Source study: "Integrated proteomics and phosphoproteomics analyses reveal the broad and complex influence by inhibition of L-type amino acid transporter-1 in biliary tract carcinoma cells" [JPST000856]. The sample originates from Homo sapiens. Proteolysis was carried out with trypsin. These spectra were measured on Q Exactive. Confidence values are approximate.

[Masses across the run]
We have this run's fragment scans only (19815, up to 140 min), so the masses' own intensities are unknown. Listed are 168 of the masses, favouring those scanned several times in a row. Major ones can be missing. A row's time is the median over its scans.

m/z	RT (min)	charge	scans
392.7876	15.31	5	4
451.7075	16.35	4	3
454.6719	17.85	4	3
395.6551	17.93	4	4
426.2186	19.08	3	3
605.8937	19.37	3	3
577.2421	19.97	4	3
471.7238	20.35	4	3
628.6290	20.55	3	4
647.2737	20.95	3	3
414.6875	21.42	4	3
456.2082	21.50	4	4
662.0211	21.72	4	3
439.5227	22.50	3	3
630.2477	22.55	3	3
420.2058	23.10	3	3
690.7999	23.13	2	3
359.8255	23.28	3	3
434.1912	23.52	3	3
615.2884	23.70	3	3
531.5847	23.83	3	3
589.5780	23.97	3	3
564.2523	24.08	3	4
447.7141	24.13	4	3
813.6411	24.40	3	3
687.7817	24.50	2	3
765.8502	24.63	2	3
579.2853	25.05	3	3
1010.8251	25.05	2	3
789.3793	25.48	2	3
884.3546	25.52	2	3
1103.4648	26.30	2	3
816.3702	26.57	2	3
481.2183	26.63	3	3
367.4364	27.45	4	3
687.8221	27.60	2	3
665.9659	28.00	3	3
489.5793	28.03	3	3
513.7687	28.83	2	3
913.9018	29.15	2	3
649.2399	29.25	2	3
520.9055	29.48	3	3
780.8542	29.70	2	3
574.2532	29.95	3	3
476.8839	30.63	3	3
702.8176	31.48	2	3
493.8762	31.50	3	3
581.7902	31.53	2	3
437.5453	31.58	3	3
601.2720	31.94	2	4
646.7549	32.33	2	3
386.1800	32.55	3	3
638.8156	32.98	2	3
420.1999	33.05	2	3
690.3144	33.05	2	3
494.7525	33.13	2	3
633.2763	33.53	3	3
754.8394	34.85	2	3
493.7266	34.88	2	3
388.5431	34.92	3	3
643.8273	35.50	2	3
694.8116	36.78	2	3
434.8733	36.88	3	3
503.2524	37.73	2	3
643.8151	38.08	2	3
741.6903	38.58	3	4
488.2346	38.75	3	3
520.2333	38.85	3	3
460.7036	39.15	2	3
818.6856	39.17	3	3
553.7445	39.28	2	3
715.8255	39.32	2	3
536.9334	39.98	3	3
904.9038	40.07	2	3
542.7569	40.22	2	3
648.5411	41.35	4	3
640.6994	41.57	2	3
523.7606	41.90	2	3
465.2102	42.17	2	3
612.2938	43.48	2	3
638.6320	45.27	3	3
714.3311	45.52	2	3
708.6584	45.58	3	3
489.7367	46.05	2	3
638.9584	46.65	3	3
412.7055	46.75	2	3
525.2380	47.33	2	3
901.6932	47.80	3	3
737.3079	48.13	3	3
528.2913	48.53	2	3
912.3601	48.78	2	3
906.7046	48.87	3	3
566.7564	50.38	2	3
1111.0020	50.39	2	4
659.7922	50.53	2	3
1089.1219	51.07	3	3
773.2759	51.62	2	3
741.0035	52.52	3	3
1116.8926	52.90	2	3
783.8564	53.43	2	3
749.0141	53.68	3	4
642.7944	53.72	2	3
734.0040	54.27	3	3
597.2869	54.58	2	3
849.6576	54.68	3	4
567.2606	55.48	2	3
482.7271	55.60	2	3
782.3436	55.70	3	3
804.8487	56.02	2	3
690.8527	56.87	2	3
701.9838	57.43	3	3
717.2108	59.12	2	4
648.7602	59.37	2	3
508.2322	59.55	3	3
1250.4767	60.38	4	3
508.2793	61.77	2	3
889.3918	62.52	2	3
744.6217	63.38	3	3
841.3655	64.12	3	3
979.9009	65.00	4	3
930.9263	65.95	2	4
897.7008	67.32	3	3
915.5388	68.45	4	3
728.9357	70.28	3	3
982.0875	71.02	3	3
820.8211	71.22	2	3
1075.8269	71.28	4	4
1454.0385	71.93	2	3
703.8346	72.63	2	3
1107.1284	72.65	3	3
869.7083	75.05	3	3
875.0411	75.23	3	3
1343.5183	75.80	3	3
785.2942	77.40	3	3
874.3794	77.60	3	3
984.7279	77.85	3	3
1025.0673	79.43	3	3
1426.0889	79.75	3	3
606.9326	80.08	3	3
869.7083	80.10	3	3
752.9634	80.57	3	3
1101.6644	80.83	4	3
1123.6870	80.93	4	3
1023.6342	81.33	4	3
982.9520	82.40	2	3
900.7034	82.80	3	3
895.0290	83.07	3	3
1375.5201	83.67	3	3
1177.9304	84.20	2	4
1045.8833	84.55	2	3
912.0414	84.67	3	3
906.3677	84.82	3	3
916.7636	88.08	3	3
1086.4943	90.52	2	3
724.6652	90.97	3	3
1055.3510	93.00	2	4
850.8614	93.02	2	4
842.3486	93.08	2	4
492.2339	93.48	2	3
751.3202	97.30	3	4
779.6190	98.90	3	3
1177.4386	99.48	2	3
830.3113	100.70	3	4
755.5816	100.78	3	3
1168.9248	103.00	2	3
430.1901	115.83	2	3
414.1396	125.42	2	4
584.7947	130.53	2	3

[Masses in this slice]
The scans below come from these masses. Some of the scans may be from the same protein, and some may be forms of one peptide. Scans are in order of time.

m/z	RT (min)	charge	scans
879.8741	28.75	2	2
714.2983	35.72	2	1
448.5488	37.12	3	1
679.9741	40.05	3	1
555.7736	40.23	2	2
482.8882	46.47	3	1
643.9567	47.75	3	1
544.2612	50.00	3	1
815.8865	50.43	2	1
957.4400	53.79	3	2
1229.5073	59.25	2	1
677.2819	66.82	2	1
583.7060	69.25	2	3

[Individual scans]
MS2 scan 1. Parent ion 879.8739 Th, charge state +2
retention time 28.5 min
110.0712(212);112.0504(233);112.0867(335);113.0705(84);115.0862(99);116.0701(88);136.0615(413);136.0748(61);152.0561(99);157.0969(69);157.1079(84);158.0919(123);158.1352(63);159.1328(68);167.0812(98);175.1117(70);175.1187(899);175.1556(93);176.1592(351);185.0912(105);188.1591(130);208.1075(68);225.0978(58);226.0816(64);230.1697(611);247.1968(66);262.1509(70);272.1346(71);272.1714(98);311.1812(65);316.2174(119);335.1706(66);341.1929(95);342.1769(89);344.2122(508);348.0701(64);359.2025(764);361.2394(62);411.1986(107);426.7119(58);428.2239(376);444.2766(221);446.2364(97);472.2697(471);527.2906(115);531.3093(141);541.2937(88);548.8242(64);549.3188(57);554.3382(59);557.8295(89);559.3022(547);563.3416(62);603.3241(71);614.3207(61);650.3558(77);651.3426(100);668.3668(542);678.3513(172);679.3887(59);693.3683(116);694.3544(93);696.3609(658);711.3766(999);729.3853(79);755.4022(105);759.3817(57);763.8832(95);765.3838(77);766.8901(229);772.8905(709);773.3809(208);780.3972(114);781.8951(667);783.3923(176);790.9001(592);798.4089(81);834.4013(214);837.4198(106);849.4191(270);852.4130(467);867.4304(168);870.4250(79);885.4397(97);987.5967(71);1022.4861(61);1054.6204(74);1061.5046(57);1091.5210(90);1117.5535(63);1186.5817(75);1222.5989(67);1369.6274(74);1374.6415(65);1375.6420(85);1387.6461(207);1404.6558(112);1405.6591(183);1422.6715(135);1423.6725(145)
Top hit: (tmt)-NQSHSS(ph)PSVS(ph)PSR
Conf.: 0.85
Other contenders: (tmt)-NQSHSS(ph)PS(ph)VSPSR (0.10)
Protein: E3 ubiquitin-protein ligase RBBP6 (RBBP6, Q7Z6E9)
Fragment assignments for the leading candidate:
110.07,immonium H
112.09,immonium R-NH3
157.10,internal-PS-CO
157.11,y1-H2O
158.09,y1-NH3
167.08,internal-PS-H2O
175.12,y1
185.09,internal-PS
225.10,internal-SH
230.17,whole tag
262.15,y2
316.22,a1
341.19,y3-H2O
342.18,y3-NH3
344.21,b1
359.20,y3
426.71,b6-H3PO4++
428.22,y4-H3PO4
444.28,a2
472.27,b2
527.29,y5-H3PO4
531.31,a3
541.29,b3-H2O
559.30,b3
614.32,y6-H3PO4
668.37,a4
678.35,b4-H2O
696.36,b4
711.38,y7-H3PO4
755.40,a5
765.38,b5-H2O
783.39,b5
852.41,b6-H3PO4

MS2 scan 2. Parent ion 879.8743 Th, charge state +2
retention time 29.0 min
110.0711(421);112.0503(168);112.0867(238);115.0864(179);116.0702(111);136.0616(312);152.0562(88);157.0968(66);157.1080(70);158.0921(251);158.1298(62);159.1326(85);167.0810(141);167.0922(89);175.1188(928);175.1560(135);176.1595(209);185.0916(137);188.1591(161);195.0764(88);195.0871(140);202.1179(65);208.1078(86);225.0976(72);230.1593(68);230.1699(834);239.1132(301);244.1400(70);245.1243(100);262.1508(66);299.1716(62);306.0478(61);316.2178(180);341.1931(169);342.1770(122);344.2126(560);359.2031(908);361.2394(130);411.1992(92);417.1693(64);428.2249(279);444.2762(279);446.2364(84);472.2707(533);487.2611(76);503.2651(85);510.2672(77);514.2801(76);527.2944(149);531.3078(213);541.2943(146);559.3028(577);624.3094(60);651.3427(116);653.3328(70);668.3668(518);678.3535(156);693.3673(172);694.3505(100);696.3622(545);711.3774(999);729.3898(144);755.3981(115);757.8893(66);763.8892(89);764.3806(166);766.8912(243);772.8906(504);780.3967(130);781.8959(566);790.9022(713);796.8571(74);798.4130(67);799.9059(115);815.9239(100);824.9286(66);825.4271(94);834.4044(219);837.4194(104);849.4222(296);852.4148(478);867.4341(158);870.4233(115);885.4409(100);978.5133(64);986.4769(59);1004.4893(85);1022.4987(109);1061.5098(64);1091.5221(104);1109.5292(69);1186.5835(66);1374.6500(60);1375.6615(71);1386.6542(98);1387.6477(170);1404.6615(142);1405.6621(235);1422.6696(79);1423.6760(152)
Top hit: (tmt)-NQSHSS(ph)PSVS(ph)PSR
Conf.: 0.35
Other contenders: (tmt)-NQSHS(ph)SPSVS(ph)PSR (0.25); (tmt)-NQS(ph)HSSPSVS(ph)PSR (0.15); (tmt)-NQSHS(ph)S(ph)PSVSPSR (0.05)
Protein: E3 ubiquitin-protein ligase RBBP6 (RBBP6, Q7Z6E9)
Fragment assignments for the leading candidate:
110.07,immonium H
112.09,immonium R-NH3
157.10,internal-PS-CO
157.11,y1-H2O
158.09,y1-NH3
167.08,internal-PS-H2O
175.12,y1
185.09,internal-PS
225.10,internal-SH
230.17,whole tag
244.14,y2-H2O
245.12,y2-NH3
262.15,y2
316.22,a1
341.19,y3-H2O
342.18,y3-NH3
344.21,b1
359.20,y3
428.22,y4-H3PO4
444.28,a2
472.27,b2
527.29,y5-H3PO4
531.31,a3
541.29,b3-H2O
559.30,b3
668.37,a4
678.35,b4-H2O
696.36,b4
711.38,y7-H3PO4
852.41,b6-H3PO4

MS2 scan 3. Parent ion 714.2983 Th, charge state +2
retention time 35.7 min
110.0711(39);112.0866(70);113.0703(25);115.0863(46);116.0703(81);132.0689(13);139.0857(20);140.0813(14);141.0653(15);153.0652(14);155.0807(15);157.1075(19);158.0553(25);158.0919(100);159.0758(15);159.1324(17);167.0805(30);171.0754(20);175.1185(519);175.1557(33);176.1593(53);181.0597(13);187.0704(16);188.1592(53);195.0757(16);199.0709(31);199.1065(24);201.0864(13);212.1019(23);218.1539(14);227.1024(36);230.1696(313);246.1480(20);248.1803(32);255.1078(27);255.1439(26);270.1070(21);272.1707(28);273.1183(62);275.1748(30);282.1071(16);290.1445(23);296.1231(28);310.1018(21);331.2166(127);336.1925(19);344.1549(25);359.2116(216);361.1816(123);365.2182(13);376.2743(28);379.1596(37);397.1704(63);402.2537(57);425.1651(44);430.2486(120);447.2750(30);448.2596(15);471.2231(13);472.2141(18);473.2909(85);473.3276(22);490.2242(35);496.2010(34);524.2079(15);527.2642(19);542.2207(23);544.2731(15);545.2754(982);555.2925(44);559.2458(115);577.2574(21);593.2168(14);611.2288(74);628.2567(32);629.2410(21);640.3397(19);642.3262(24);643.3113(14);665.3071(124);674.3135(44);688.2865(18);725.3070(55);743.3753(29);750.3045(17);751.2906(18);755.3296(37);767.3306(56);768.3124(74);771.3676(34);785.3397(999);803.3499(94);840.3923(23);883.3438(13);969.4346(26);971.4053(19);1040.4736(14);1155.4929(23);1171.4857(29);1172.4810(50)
Top hit: (tmt)-EADPES(ph)EADR
Conf.: 0.99
Other contenders: none found
Protein: Golgi integral membrane protein 4 (GOLIM4, O00461)
Fragment assignments:
112.09,immonium R-NH3
157.11,y1-H2O
158.09,y1-NH3
159.08,internal-AD-CO
175.12,y1
187.07,internal-AD
199.11,internal-PE-CO
201.09,internal-EA
227.10,internal-PE
230.17,whole tag
273.12,y2-NH3
290.14,y2
331.22,a1
344.15,y3-NH3
359.21,b1
361.18,y3
402.25,a2
430.25,b2
472.21,y4-H2O
490.22,y4
527.26,b3-H2O
545.28,b3
559.25,y5-H3PO4
642.33,b4
665.31,precursor-H3PO4++
688.29,y6-H3PO4
743.38,a5
771.37,b5
785.34,y7-H3PO4
840.39,b6-H3PO4
969.43,b7-H3PO4
971.41,y9-H3PO4
1040.47,b8-H3PO4
1155.49,b9-H3PO4

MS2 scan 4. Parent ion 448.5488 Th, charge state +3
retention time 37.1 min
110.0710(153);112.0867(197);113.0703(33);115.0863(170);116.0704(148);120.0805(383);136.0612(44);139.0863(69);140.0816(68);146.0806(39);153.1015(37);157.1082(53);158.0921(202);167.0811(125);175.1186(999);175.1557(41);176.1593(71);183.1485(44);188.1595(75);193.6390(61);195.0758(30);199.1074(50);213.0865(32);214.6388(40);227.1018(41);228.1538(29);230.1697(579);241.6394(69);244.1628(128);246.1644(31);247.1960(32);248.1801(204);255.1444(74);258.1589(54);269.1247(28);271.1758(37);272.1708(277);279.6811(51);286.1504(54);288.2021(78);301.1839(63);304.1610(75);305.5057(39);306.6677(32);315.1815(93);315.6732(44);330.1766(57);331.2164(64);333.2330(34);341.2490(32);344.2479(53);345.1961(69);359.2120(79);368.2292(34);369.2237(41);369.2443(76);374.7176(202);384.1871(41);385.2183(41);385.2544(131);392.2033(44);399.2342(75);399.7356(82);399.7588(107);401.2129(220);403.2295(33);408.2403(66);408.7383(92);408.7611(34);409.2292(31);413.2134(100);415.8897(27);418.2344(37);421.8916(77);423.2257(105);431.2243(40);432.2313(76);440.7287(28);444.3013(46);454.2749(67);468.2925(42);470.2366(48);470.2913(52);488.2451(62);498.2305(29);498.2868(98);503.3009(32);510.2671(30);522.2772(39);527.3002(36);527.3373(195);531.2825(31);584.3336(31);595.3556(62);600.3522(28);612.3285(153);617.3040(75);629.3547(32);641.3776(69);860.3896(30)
Top hit: (tmt)-RENFS(ph)PER
Conf.: 0.99
Other contenders: none found
Protein: E3 ubiquitin-protein ligase RBBP6 (RBBP6, Q7Z6E9)
Fragment assignments:
112.09,immonium R-NH3
120.08,immonium F
157.11,y1-H2O
158.09,y1-NH3
175.12,y1
193.64,b1++
230.17,whole tag
258.16,b2++
286.15,y2-H2O
304.16,y2
306.67,b3-NH3++
315.18,b3++
384.19,y3-NH3
401.21,y3
415.89,precursor-H3PO4+++
423.23,b5-H3PO4++
470.24,y4-H3PO4
498.29,b2-NH3
612.33,b3-NH3
617.30,y5-H3PO4
629.35,b3
860.39,y7-H3PO4

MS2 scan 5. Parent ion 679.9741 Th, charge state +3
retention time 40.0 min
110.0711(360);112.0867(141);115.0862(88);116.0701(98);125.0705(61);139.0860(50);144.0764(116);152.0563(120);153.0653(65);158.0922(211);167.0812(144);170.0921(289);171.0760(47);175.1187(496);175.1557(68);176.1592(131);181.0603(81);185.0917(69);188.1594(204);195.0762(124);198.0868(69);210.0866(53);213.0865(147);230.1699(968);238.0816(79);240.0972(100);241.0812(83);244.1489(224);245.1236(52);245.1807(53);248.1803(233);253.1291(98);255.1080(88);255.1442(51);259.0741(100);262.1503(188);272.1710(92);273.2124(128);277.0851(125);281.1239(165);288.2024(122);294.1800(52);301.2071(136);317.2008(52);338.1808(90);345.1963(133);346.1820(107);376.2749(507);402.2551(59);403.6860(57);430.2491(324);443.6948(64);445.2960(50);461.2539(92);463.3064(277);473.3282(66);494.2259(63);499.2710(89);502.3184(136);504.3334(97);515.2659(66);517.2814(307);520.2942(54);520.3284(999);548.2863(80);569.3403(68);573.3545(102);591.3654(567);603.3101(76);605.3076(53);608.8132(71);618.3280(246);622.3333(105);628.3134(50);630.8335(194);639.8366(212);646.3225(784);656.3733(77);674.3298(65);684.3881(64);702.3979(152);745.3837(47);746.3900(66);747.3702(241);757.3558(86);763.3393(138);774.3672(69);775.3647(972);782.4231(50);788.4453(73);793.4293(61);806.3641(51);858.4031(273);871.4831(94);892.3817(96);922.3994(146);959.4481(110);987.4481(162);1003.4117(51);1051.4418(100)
Top hit: (tmt)-AESEEM(ox)ETS(ph)QAGSK(tmt)
Conf.: 0.75
Other contenders: (tmt)-AESEEM(ox)ET(ph)SQAGSK(tmt) (0.20)
Protein: Heat shock 70 kDa protein 4 (HSPA4, P34932)
Fragment assignments for the leading candidate:
230.17,whole tag
273.21,a1
301.21,b1
376.27,y1
402.26,a2
430.25,b2
445.30,y2-H2O
463.31,y2
499.27,b3-H2O
502.32,y3-H2O
517.28,b3
520.33,y3
573.35,y4-H2O
591.37,y4
618.33,a4
628.31,b4-H2O
646.32,b4
702.40,y5-NH3
747.37,a5
757.36,b5-H2O
775.36,b5
788.45,y6-H3PO4
858.40,b6-CH4SO
922.40,b6
987.45,b7-CH4SO
1051.44,b7

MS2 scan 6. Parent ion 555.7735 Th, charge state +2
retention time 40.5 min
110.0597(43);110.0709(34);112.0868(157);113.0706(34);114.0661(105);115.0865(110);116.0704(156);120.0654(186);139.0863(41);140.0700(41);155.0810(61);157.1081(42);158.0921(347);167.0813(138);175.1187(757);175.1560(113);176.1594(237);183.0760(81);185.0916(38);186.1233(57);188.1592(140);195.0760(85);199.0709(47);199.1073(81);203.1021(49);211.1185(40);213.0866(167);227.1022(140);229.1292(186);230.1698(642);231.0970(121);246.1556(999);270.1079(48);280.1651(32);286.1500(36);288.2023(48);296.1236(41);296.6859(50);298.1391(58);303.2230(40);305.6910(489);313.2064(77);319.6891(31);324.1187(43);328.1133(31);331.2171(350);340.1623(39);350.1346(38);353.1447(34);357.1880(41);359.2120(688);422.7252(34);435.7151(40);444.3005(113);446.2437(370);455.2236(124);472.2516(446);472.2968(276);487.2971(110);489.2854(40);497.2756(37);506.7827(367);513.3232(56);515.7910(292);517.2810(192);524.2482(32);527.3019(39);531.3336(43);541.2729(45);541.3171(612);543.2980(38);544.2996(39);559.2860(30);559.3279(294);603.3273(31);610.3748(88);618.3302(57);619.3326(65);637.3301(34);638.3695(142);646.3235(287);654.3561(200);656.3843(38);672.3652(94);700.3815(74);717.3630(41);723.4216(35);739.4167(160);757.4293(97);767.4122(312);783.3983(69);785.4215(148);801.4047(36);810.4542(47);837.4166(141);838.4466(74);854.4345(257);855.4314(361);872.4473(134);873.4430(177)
Top hit: (tmt)-ELS(ph)PEAR
Conf.: 0.99
Other contenders: none found
Protein: Coiled-coil domain-containing protein 167 (CCDC167, Q9P0B6)
Fragment assignments:
112.09,immonium R-NH3
157.11,y1-H2O
158.09,y1-NH3
175.12,y1
199.11,internal-PE-CO
227.10,internal-PE
229.13,y2-NH3
230.17,whole tag
246.16,y2
298.14,internal-PEA
331.22,a1
357.19,y3-H2O
359.21,b1
444.30,a2
455.22,y4-NH3
472.25,y4
472.30,b2
506.78,precursor-H3PO4++
541.27,y5-H3PO4
541.32,b3-H3PO4
638.37,b4-H3PO4
654.36,y6-H3PO4
767.41,b5-H3PO4
838.45,b6-H3PO4

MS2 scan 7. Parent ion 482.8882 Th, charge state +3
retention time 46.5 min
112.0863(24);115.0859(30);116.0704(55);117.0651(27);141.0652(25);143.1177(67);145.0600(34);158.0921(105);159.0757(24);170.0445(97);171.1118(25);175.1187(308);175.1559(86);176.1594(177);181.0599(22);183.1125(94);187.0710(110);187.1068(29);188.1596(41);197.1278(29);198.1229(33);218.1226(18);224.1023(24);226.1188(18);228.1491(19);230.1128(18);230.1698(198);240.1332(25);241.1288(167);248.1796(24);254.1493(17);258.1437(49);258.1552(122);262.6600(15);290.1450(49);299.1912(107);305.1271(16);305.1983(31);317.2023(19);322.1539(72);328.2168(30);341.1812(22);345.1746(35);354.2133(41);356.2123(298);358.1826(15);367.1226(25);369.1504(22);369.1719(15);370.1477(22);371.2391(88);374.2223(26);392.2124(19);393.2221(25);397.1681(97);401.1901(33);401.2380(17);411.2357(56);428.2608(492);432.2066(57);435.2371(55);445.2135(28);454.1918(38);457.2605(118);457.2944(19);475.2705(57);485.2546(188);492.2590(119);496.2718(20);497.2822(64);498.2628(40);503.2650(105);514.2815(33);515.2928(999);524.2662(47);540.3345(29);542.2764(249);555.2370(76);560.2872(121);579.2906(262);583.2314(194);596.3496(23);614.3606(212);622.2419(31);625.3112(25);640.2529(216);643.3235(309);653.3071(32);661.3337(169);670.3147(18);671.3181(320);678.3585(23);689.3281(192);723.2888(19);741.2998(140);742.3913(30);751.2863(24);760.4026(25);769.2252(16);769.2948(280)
Top hit: (tmt)-S(ph)GEGEVSGLM(ox)R
Conf.: 0.99
Other contenders: none found
Protein: Transcription intermediary factor 1-beta (TRIM28, Q13263)
Fragment assignments:
112.09,immonium R-NH3
158.09,y1-NH3
175.12,y1
218.12,y3++
230.17,whole tag
240.13,internal-SGL-H2O
258.14,internal-SGL
258.16,y2-CH4SO
305.13,y2-NH3
322.15,y2
356.21,b2-H3PO4
369.17,a1
371.24,y3-CH4SO
397.17,b1
428.26,y4-CH4SO
435.24,y3
454.19,b2
485.25,b3-H3PO4
492.26,y4
515.29,y5-CH4SO
542.28,b4-H3PO4
555.24,a3
579.29,y5
583.23,b3
614.36,y6-CH4SO
622.24,b4-H2O
640.25,b4
661.33,y6-NH3
671.32,b5-H3PO4
678.36,y6
741.30,a5
751.29,b5-H2O
769.29,b5

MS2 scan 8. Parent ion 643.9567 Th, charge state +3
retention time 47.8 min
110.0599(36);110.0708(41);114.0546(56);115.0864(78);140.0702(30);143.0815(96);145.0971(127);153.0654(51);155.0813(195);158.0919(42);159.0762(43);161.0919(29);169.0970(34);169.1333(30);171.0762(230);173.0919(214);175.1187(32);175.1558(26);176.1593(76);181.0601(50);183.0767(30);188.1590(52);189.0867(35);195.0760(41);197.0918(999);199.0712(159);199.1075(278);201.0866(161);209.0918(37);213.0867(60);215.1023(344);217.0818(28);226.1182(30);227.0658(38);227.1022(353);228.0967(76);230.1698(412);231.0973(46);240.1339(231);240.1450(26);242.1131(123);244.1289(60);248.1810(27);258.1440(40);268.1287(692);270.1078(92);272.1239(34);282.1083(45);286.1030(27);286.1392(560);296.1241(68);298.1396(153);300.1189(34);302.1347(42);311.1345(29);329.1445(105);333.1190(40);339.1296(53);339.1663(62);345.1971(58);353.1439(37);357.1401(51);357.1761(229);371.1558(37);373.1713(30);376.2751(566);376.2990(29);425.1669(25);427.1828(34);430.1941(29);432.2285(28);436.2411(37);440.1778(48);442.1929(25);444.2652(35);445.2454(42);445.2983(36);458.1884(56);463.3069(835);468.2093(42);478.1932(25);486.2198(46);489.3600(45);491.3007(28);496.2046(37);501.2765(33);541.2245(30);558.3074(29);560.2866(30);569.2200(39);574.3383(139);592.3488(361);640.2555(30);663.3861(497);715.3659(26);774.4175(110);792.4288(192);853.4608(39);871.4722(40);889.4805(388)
Top hit: (ac)-ATAAETSAS(ph)EPEAESK(tmt)
Conf.: 0.50
Other contenders: (ac)-ATAAETS(ph)ASEPEAESK(tmt) (0.30); (ac)-ATAAET(ph)SASEPEAESK(tmt) (0.20)
Protein: Spliceosome associated factor 3, U4/U6 recycling protein (SART3, Q15020)
Fragment assignments for the leading candidate:
114.05,b1
115.09,internal-AA-CO
143.08,internal-AA
145.10,internal-TA-CO
155.08,internal-TA-H2O
159.08,internal-SA
161.09,internal-TS-CO
171.08,internal-TS-H2O
173.09,internal-TA
183.08,internal-AE-H2O
189.09,internal-TS
197.09,b2-H2O
199.07,internal-ES-H2O
199.11,internal-EP-CO
201.09,internal-AE
209.09,internal-EP-H2O
213.09,internal-ET-H2O
215.10,b2
217.08,internal-ES
226.12,internal-TAA-H2O
227.10,internal-EP
230.17,whole tag
231.10,internal-ET
244.13,internal-TAA
258.14,a3
268.13,b3-H2O
272.12,internal-AAE
286.14,b3
298.14,internal-PEA
302.13,internal-AET
339.17,b4-H2O
357.18,b4
373.17,internal-TAAE
376.28,y1
427.18,internal-EPEA
436.24,y6-H2O++
445.25,y6++
445.30,y2-H2O
463.31,y2
468.21,b5-H2O
486.22,b5
574.34,y3-H2O
592.35,y3
663.39,y4
774.42,y5-H2O
792.43,y5
871.47,y6-H2O
889.48,y6

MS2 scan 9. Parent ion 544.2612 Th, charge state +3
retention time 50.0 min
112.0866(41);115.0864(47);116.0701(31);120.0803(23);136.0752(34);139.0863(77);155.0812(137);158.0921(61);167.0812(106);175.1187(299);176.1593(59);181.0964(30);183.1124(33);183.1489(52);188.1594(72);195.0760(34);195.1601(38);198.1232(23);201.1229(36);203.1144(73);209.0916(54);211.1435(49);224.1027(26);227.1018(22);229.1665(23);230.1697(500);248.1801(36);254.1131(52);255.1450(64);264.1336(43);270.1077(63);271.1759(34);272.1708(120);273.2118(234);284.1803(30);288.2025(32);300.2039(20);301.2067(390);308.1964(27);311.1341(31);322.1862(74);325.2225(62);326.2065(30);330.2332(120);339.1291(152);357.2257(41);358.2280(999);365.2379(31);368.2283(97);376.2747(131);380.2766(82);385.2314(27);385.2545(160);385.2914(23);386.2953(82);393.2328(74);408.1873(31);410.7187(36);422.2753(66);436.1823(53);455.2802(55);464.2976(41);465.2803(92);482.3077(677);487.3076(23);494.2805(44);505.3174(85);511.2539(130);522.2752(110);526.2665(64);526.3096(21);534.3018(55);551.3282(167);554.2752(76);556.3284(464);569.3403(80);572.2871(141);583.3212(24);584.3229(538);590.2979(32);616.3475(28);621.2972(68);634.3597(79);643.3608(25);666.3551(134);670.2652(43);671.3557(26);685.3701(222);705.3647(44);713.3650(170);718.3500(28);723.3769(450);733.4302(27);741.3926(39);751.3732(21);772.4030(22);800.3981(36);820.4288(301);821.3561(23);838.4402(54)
Top hit: (tmt)-AGPEEPGDS(ph)PPLR
Conf.: 0.99
Other contenders: none found
Protein: Sterol regulatory element-binding protein cleavage-activating protein (SCAP, Q12770)
Fragment assignments:
112.09,immonium R-NH3
155.08,internal-GP
158.09,y1-NH3
175.12,y1
183.15,internal-PL-CO
209.09,internal-PE-H2O
211.14,internal-PL
227.10,internal-PE
230.17,whole tag
270.11,internal-PGD
271.18,y2-NH3
273.21,a1
288.20,y2
301.21,b1
308.20,internal-PPL
330.23,a2
358.23,b2
368.23,y3-NH3
385.25,y3
410.72,y8-H3PO4++
455.28,b3
464.30,y4-H2O
465.28,y4-NH3
482.31,y4
551.33,y5-H3PO4
556.33,a4
584.32,b4
666.36,y6-H3PO4
685.37,a5
713.37,b5
723.38,y7-H3PO4
820.43,y8-H3PO4
821.36,y7

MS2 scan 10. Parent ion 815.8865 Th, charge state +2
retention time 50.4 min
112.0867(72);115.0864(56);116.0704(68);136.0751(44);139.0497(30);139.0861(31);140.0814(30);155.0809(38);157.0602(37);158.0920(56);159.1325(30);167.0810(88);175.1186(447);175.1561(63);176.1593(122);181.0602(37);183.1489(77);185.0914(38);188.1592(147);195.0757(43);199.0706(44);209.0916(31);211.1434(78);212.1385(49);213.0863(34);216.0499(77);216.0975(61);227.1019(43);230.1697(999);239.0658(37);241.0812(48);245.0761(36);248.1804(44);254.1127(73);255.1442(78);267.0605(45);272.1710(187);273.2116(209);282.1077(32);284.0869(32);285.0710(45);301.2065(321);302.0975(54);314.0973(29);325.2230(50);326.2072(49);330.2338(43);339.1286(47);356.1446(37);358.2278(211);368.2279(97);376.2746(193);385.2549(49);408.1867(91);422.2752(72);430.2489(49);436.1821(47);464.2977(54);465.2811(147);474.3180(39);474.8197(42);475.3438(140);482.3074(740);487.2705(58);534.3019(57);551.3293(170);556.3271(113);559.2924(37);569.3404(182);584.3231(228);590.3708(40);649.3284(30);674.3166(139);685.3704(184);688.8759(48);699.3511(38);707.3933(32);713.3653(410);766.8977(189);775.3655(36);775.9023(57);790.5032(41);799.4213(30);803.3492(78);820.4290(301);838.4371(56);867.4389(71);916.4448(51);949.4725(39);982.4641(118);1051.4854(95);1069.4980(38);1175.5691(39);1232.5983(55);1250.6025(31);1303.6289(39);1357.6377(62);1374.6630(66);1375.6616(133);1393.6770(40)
Same neutral mass as scan 9, at another charge and at about the same time. The peaks in common include scan 9's b1, b2, b4, b5, y1, y3 and y4.
Top hit: (tmt)-AGPEEPGDS(ph)PPLR
Conf.: 0.98
Other contenders: none found
Protein: Sterol regulatory element-binding protein cleavage-activating protein (SCAP, Q12770)
Fragment assignments:
112.09,immonium R-NH3
155.08,internal-GP
158.09,y1-NH3
175.12,y1
183.15,internal-PL-CO
209.09,internal-PE-H2O
211.14,internal-PL
227.10,internal-PE
230.17,whole tag
273.21,a1
301.21,b1
330.23,a2
356.14,internal-PEE
358.23,b2
368.23,y3-NH3
385.25,y3
464.30,y4-H2O
465.28,y4-NH3
482.31,y4
551.33,y5-H3PO4
556.33,a4
584.32,b4
685.37,a5
713.37,b5
766.90,precursor-H3PO4++
803.35,y7-H2O
820.43,y8-H3PO4
867.44,b7
949.47,y9-H3PO4
982.46,b8
1051.49,b9-H3PO4
1175.57,y11-H3PO4
1232.60,y12-H3PO4

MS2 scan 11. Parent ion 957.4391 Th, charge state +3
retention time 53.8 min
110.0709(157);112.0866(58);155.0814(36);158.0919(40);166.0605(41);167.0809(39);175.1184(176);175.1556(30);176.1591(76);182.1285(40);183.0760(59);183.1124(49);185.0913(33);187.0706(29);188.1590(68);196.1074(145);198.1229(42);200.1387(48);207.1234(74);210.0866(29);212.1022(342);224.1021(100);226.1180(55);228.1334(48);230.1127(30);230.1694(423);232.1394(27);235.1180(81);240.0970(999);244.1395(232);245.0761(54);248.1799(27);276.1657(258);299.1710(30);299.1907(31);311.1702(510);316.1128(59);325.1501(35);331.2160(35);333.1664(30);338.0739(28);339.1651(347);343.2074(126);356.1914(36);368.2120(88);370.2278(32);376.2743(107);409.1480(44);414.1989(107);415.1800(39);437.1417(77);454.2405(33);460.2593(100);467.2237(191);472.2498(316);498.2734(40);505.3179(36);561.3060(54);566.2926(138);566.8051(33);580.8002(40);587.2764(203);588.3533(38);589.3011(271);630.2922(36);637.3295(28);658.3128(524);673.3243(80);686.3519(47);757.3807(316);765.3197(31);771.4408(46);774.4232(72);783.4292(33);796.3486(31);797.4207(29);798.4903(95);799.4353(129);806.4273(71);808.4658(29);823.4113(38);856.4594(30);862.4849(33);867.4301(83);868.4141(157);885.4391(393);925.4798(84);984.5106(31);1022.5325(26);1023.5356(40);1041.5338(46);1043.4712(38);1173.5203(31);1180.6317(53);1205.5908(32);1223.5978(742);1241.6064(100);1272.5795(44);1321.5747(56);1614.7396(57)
Top hit: (tmt)-TEEPLGS(ph)PHPSGTVESPGEGPQDTR
Conf.: 0.45
Other contenders: (tmt)-TEEPLGSPHPSGT(ph)VESPGEGPQDTR (0.15); (tmt)-TEEPLGSPHPS(ph)GTVESPGEGPQDTR (0.15); (tmt)-TEEPLGSPHPSGTVES(ph)PGEGPQDTR (0.10)
Protein: Zinc finger protein 446 (ZNF446, Q9NWS9)
Fragment assignments for the leading candidate:
110.07,immonium H
112.09,immonium R-NH3
158.09,y1-NH3
175.12,y1
230.17,whole tag
276.17,y2
331.22,b1
460.26,b2
561.31,a3
589.30,b3
673.32,y6
686.35,b4
771.44,a5
799.44,b5
856.46,b6
925.48,b7-H3PO4
1022.53,b8-H3PO4
1043.47,y10

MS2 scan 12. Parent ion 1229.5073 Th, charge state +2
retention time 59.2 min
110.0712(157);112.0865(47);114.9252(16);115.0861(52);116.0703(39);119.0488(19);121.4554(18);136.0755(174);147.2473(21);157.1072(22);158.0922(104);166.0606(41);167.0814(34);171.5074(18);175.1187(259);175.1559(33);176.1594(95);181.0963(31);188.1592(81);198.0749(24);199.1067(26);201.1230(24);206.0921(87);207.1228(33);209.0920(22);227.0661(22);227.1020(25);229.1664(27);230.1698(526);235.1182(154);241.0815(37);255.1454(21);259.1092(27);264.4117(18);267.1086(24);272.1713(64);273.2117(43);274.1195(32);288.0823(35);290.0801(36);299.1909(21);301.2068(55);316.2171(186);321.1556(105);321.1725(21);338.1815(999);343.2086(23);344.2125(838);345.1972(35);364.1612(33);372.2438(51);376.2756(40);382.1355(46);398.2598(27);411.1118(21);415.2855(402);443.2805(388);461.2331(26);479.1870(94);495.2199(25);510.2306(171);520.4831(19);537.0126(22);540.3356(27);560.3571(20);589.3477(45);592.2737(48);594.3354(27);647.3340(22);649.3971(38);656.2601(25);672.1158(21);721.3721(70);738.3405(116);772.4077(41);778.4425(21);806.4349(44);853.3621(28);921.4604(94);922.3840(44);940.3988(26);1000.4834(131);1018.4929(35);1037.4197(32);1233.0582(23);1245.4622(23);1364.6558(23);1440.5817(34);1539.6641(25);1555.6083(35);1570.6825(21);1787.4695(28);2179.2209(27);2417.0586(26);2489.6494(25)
Top hit: (tmt)-NVPHEDIC(cam)EDS(ph)DIDGDYR
Conf.: 0.99
Other contenders: none found
Protein: Importin subunit alpha-3 (KPNA4, O00629)
Fragment assignments:
110.07,immonium H
112.09,immonium R-NH3
136.08,immonium Y
157.11,y1-H2O
158.09,y1-NH3
175.12,y1
207.12,internal-PH-CO
230.17,whole tag
235.12,internal-PH
267.11,internal-HE
274.12,internal-IC(cam)
288.08,internal-DGD
290.08,internal-C(cam)E
316.22,a1
321.16,y2-NH3
338.18,y2
344.21,b1
364.16,internal-PHE
382.14,internal-HED
415.29,a2
443.28,b2
479.19,internal-PHED
495.22,internal-HEDI
510.23,y4
540.34,b3
592.27,internal-PHEDI
738.34,y6
778.44,a5
806.43,b5
853.36,y7
921.46,b6
922.38,y8-H3PO4
1037.42,y9-H3PO4

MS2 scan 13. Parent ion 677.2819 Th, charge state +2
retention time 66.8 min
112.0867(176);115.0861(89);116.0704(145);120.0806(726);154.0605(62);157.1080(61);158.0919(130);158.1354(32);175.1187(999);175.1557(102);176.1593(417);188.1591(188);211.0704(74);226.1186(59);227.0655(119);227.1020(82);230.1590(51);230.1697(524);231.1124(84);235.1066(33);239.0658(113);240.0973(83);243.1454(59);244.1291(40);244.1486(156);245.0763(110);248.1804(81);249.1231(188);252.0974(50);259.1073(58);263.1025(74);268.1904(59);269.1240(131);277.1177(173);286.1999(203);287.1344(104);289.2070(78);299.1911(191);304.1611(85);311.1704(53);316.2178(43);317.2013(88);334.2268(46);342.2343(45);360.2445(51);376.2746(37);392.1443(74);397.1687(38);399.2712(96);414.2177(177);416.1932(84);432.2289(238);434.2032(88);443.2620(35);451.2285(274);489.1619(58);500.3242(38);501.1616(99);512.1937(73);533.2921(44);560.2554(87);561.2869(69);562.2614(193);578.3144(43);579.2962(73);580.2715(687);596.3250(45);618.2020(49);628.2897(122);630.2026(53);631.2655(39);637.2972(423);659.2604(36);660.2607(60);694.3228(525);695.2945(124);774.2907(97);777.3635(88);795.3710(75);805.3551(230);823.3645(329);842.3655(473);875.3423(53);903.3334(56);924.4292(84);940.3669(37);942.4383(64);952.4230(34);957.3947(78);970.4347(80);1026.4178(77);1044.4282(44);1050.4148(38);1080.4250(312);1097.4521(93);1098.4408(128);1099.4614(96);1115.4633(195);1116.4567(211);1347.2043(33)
Top hit: (tmt)-S(ph)DFDEFER
Conf.: 0.99
Other contenders: none found
Protein: Splicing factor U2AF 65 kDa subunit (U2AF2, P26368)
Fragment assignments:
112.09,immonium R-NH3
120.08,immonium F
157.11,y1-H2O
158.09,y1-NH3
175.12,y1
230.17,whole tag
287.13,y2-NH3
304.16,y2
392.14,internal-FDE
397.17,b1
414.22,b2-H3PO4
434.20,y3-NH3
451.23,y3
512.19,b2
561.29,b3-H3PO4
562.26,y4-H2O
580.27,y4
628.29,precursor-H3PO4++
631.27,a3
659.26,b3
695.29,y5
774.29,b4
805.36,b5-H3PO4
842.37,y6
875.34,a5
903.33,b5
940.37,y7-NH3
952.42,b6-H3PO4
957.39,y7

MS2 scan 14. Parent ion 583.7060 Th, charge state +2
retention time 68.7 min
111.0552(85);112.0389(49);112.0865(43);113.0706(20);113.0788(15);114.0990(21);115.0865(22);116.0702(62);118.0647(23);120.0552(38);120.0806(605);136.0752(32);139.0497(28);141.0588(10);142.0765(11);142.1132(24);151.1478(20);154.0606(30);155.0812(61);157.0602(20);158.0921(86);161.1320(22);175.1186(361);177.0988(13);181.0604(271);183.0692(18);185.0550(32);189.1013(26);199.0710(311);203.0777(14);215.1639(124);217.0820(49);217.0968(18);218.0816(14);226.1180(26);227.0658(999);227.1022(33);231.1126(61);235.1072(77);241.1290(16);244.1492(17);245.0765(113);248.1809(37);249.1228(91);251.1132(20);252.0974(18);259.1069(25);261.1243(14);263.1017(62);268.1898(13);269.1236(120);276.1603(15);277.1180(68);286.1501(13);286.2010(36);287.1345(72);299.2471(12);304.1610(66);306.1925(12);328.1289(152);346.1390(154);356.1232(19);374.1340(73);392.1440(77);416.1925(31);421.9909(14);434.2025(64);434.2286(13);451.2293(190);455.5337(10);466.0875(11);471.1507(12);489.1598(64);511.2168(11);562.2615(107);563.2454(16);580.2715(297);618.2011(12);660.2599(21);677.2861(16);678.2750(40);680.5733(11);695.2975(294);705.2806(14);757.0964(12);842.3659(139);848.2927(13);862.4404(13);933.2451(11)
Compared with scan 13, the neutral mass is about 187.15 Da lighter. Recurring here: that scan's y1, y2, y3, y4, y5 and y6.
Top hit: (ac)-S(ph)DFDEFER
Conf.: 0.99
Other contenders: none found
Protein: Splicing factor U2AF 65 kDa subunit (U2AF2, P26368)
Fragment assignments:
112.09,immonium R-NH3
120.08,immonium F
158.09,y1-NH3
175.12,y1
217.08,internal-DE-CO
227.07,b2-H3PO4
235.11,internal-DF-CO
245.08,internal-DE
249.12,internal-EF-CO
259.11,internal-EF-H2O
263.10,internal-DF
277.12,internal-EF
286.15,y2-H2O
287.13,y2-NH3
304.16,y2
374.13,b3-H3PO4
392.14,internal-FDE
434.20,y3-NH3
451.23,y3
489.16,b4-H3PO4
562.26,y4-H2O
563.25,y4-NH3
580.27,y4
618.20,b5-H3PO4
677.29,y5-H2O
678.28,y5-NH3
695.30,y5
842.37,y6

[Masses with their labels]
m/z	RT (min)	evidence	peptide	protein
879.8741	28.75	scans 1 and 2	(tmt)-NQSHSS(ph)PSVS(ph)PSR (site uncertain)	RBBP6
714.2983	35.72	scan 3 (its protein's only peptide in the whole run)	(tmt)-EADPES(ph)EADR	GOLIM4 (rests on one peptide)
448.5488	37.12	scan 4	(tmt)-RENFS(ph)PER	RBBP6
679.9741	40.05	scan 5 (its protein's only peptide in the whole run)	(tmt)-AESEEM(ox)ETS(ph)QAGSK(tmt) (site uncertain)	HSPA4 (rests on one peptide)
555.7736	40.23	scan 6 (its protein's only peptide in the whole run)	(tmt)-ELS(ph)PEAR	CCDC167 (rests on one peptide)
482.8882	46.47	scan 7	(tmt)-S(ph)GEGEVSGLM(ox)R	TRIM28
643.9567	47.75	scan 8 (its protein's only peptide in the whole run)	(ac)-ATAAETSAS(ph)EPEAESK(tmt) (site uncertain)	SART3 (rests on one peptide)
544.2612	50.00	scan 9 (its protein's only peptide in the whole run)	(tmt)-AGPEEPGDS(ph)PPLR	SCAP (rests on one peptide)
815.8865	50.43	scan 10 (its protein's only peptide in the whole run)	(tmt)-AGPEEPGDS(ph)PPLR	SCAP (rests on one peptide)
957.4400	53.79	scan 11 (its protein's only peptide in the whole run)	(tmt)-TEEPLGS(ph)PHPSGTVESPGEGPQDTR (site uncertain)	ZNF446 (rests on one peptide)
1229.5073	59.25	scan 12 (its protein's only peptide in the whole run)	(tmt)-NVPHEDIC(cam)EDS(ph)DIDGDYR	KPNA4 (rests on one peptide)
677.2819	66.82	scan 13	(tmt)-S(ph)DFDEFER	U2AF2
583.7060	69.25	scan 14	(ac)-S(ph)DFDEFER	U2AF2

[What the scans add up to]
- Scans 1, 2 and 4: 2 peptides of E3 ubiquitin-protein ligase RBBP6 (RBBP6, Q7Z6E9). These scans cover residues 857-864 and 1690-1702 of its 1792 residues.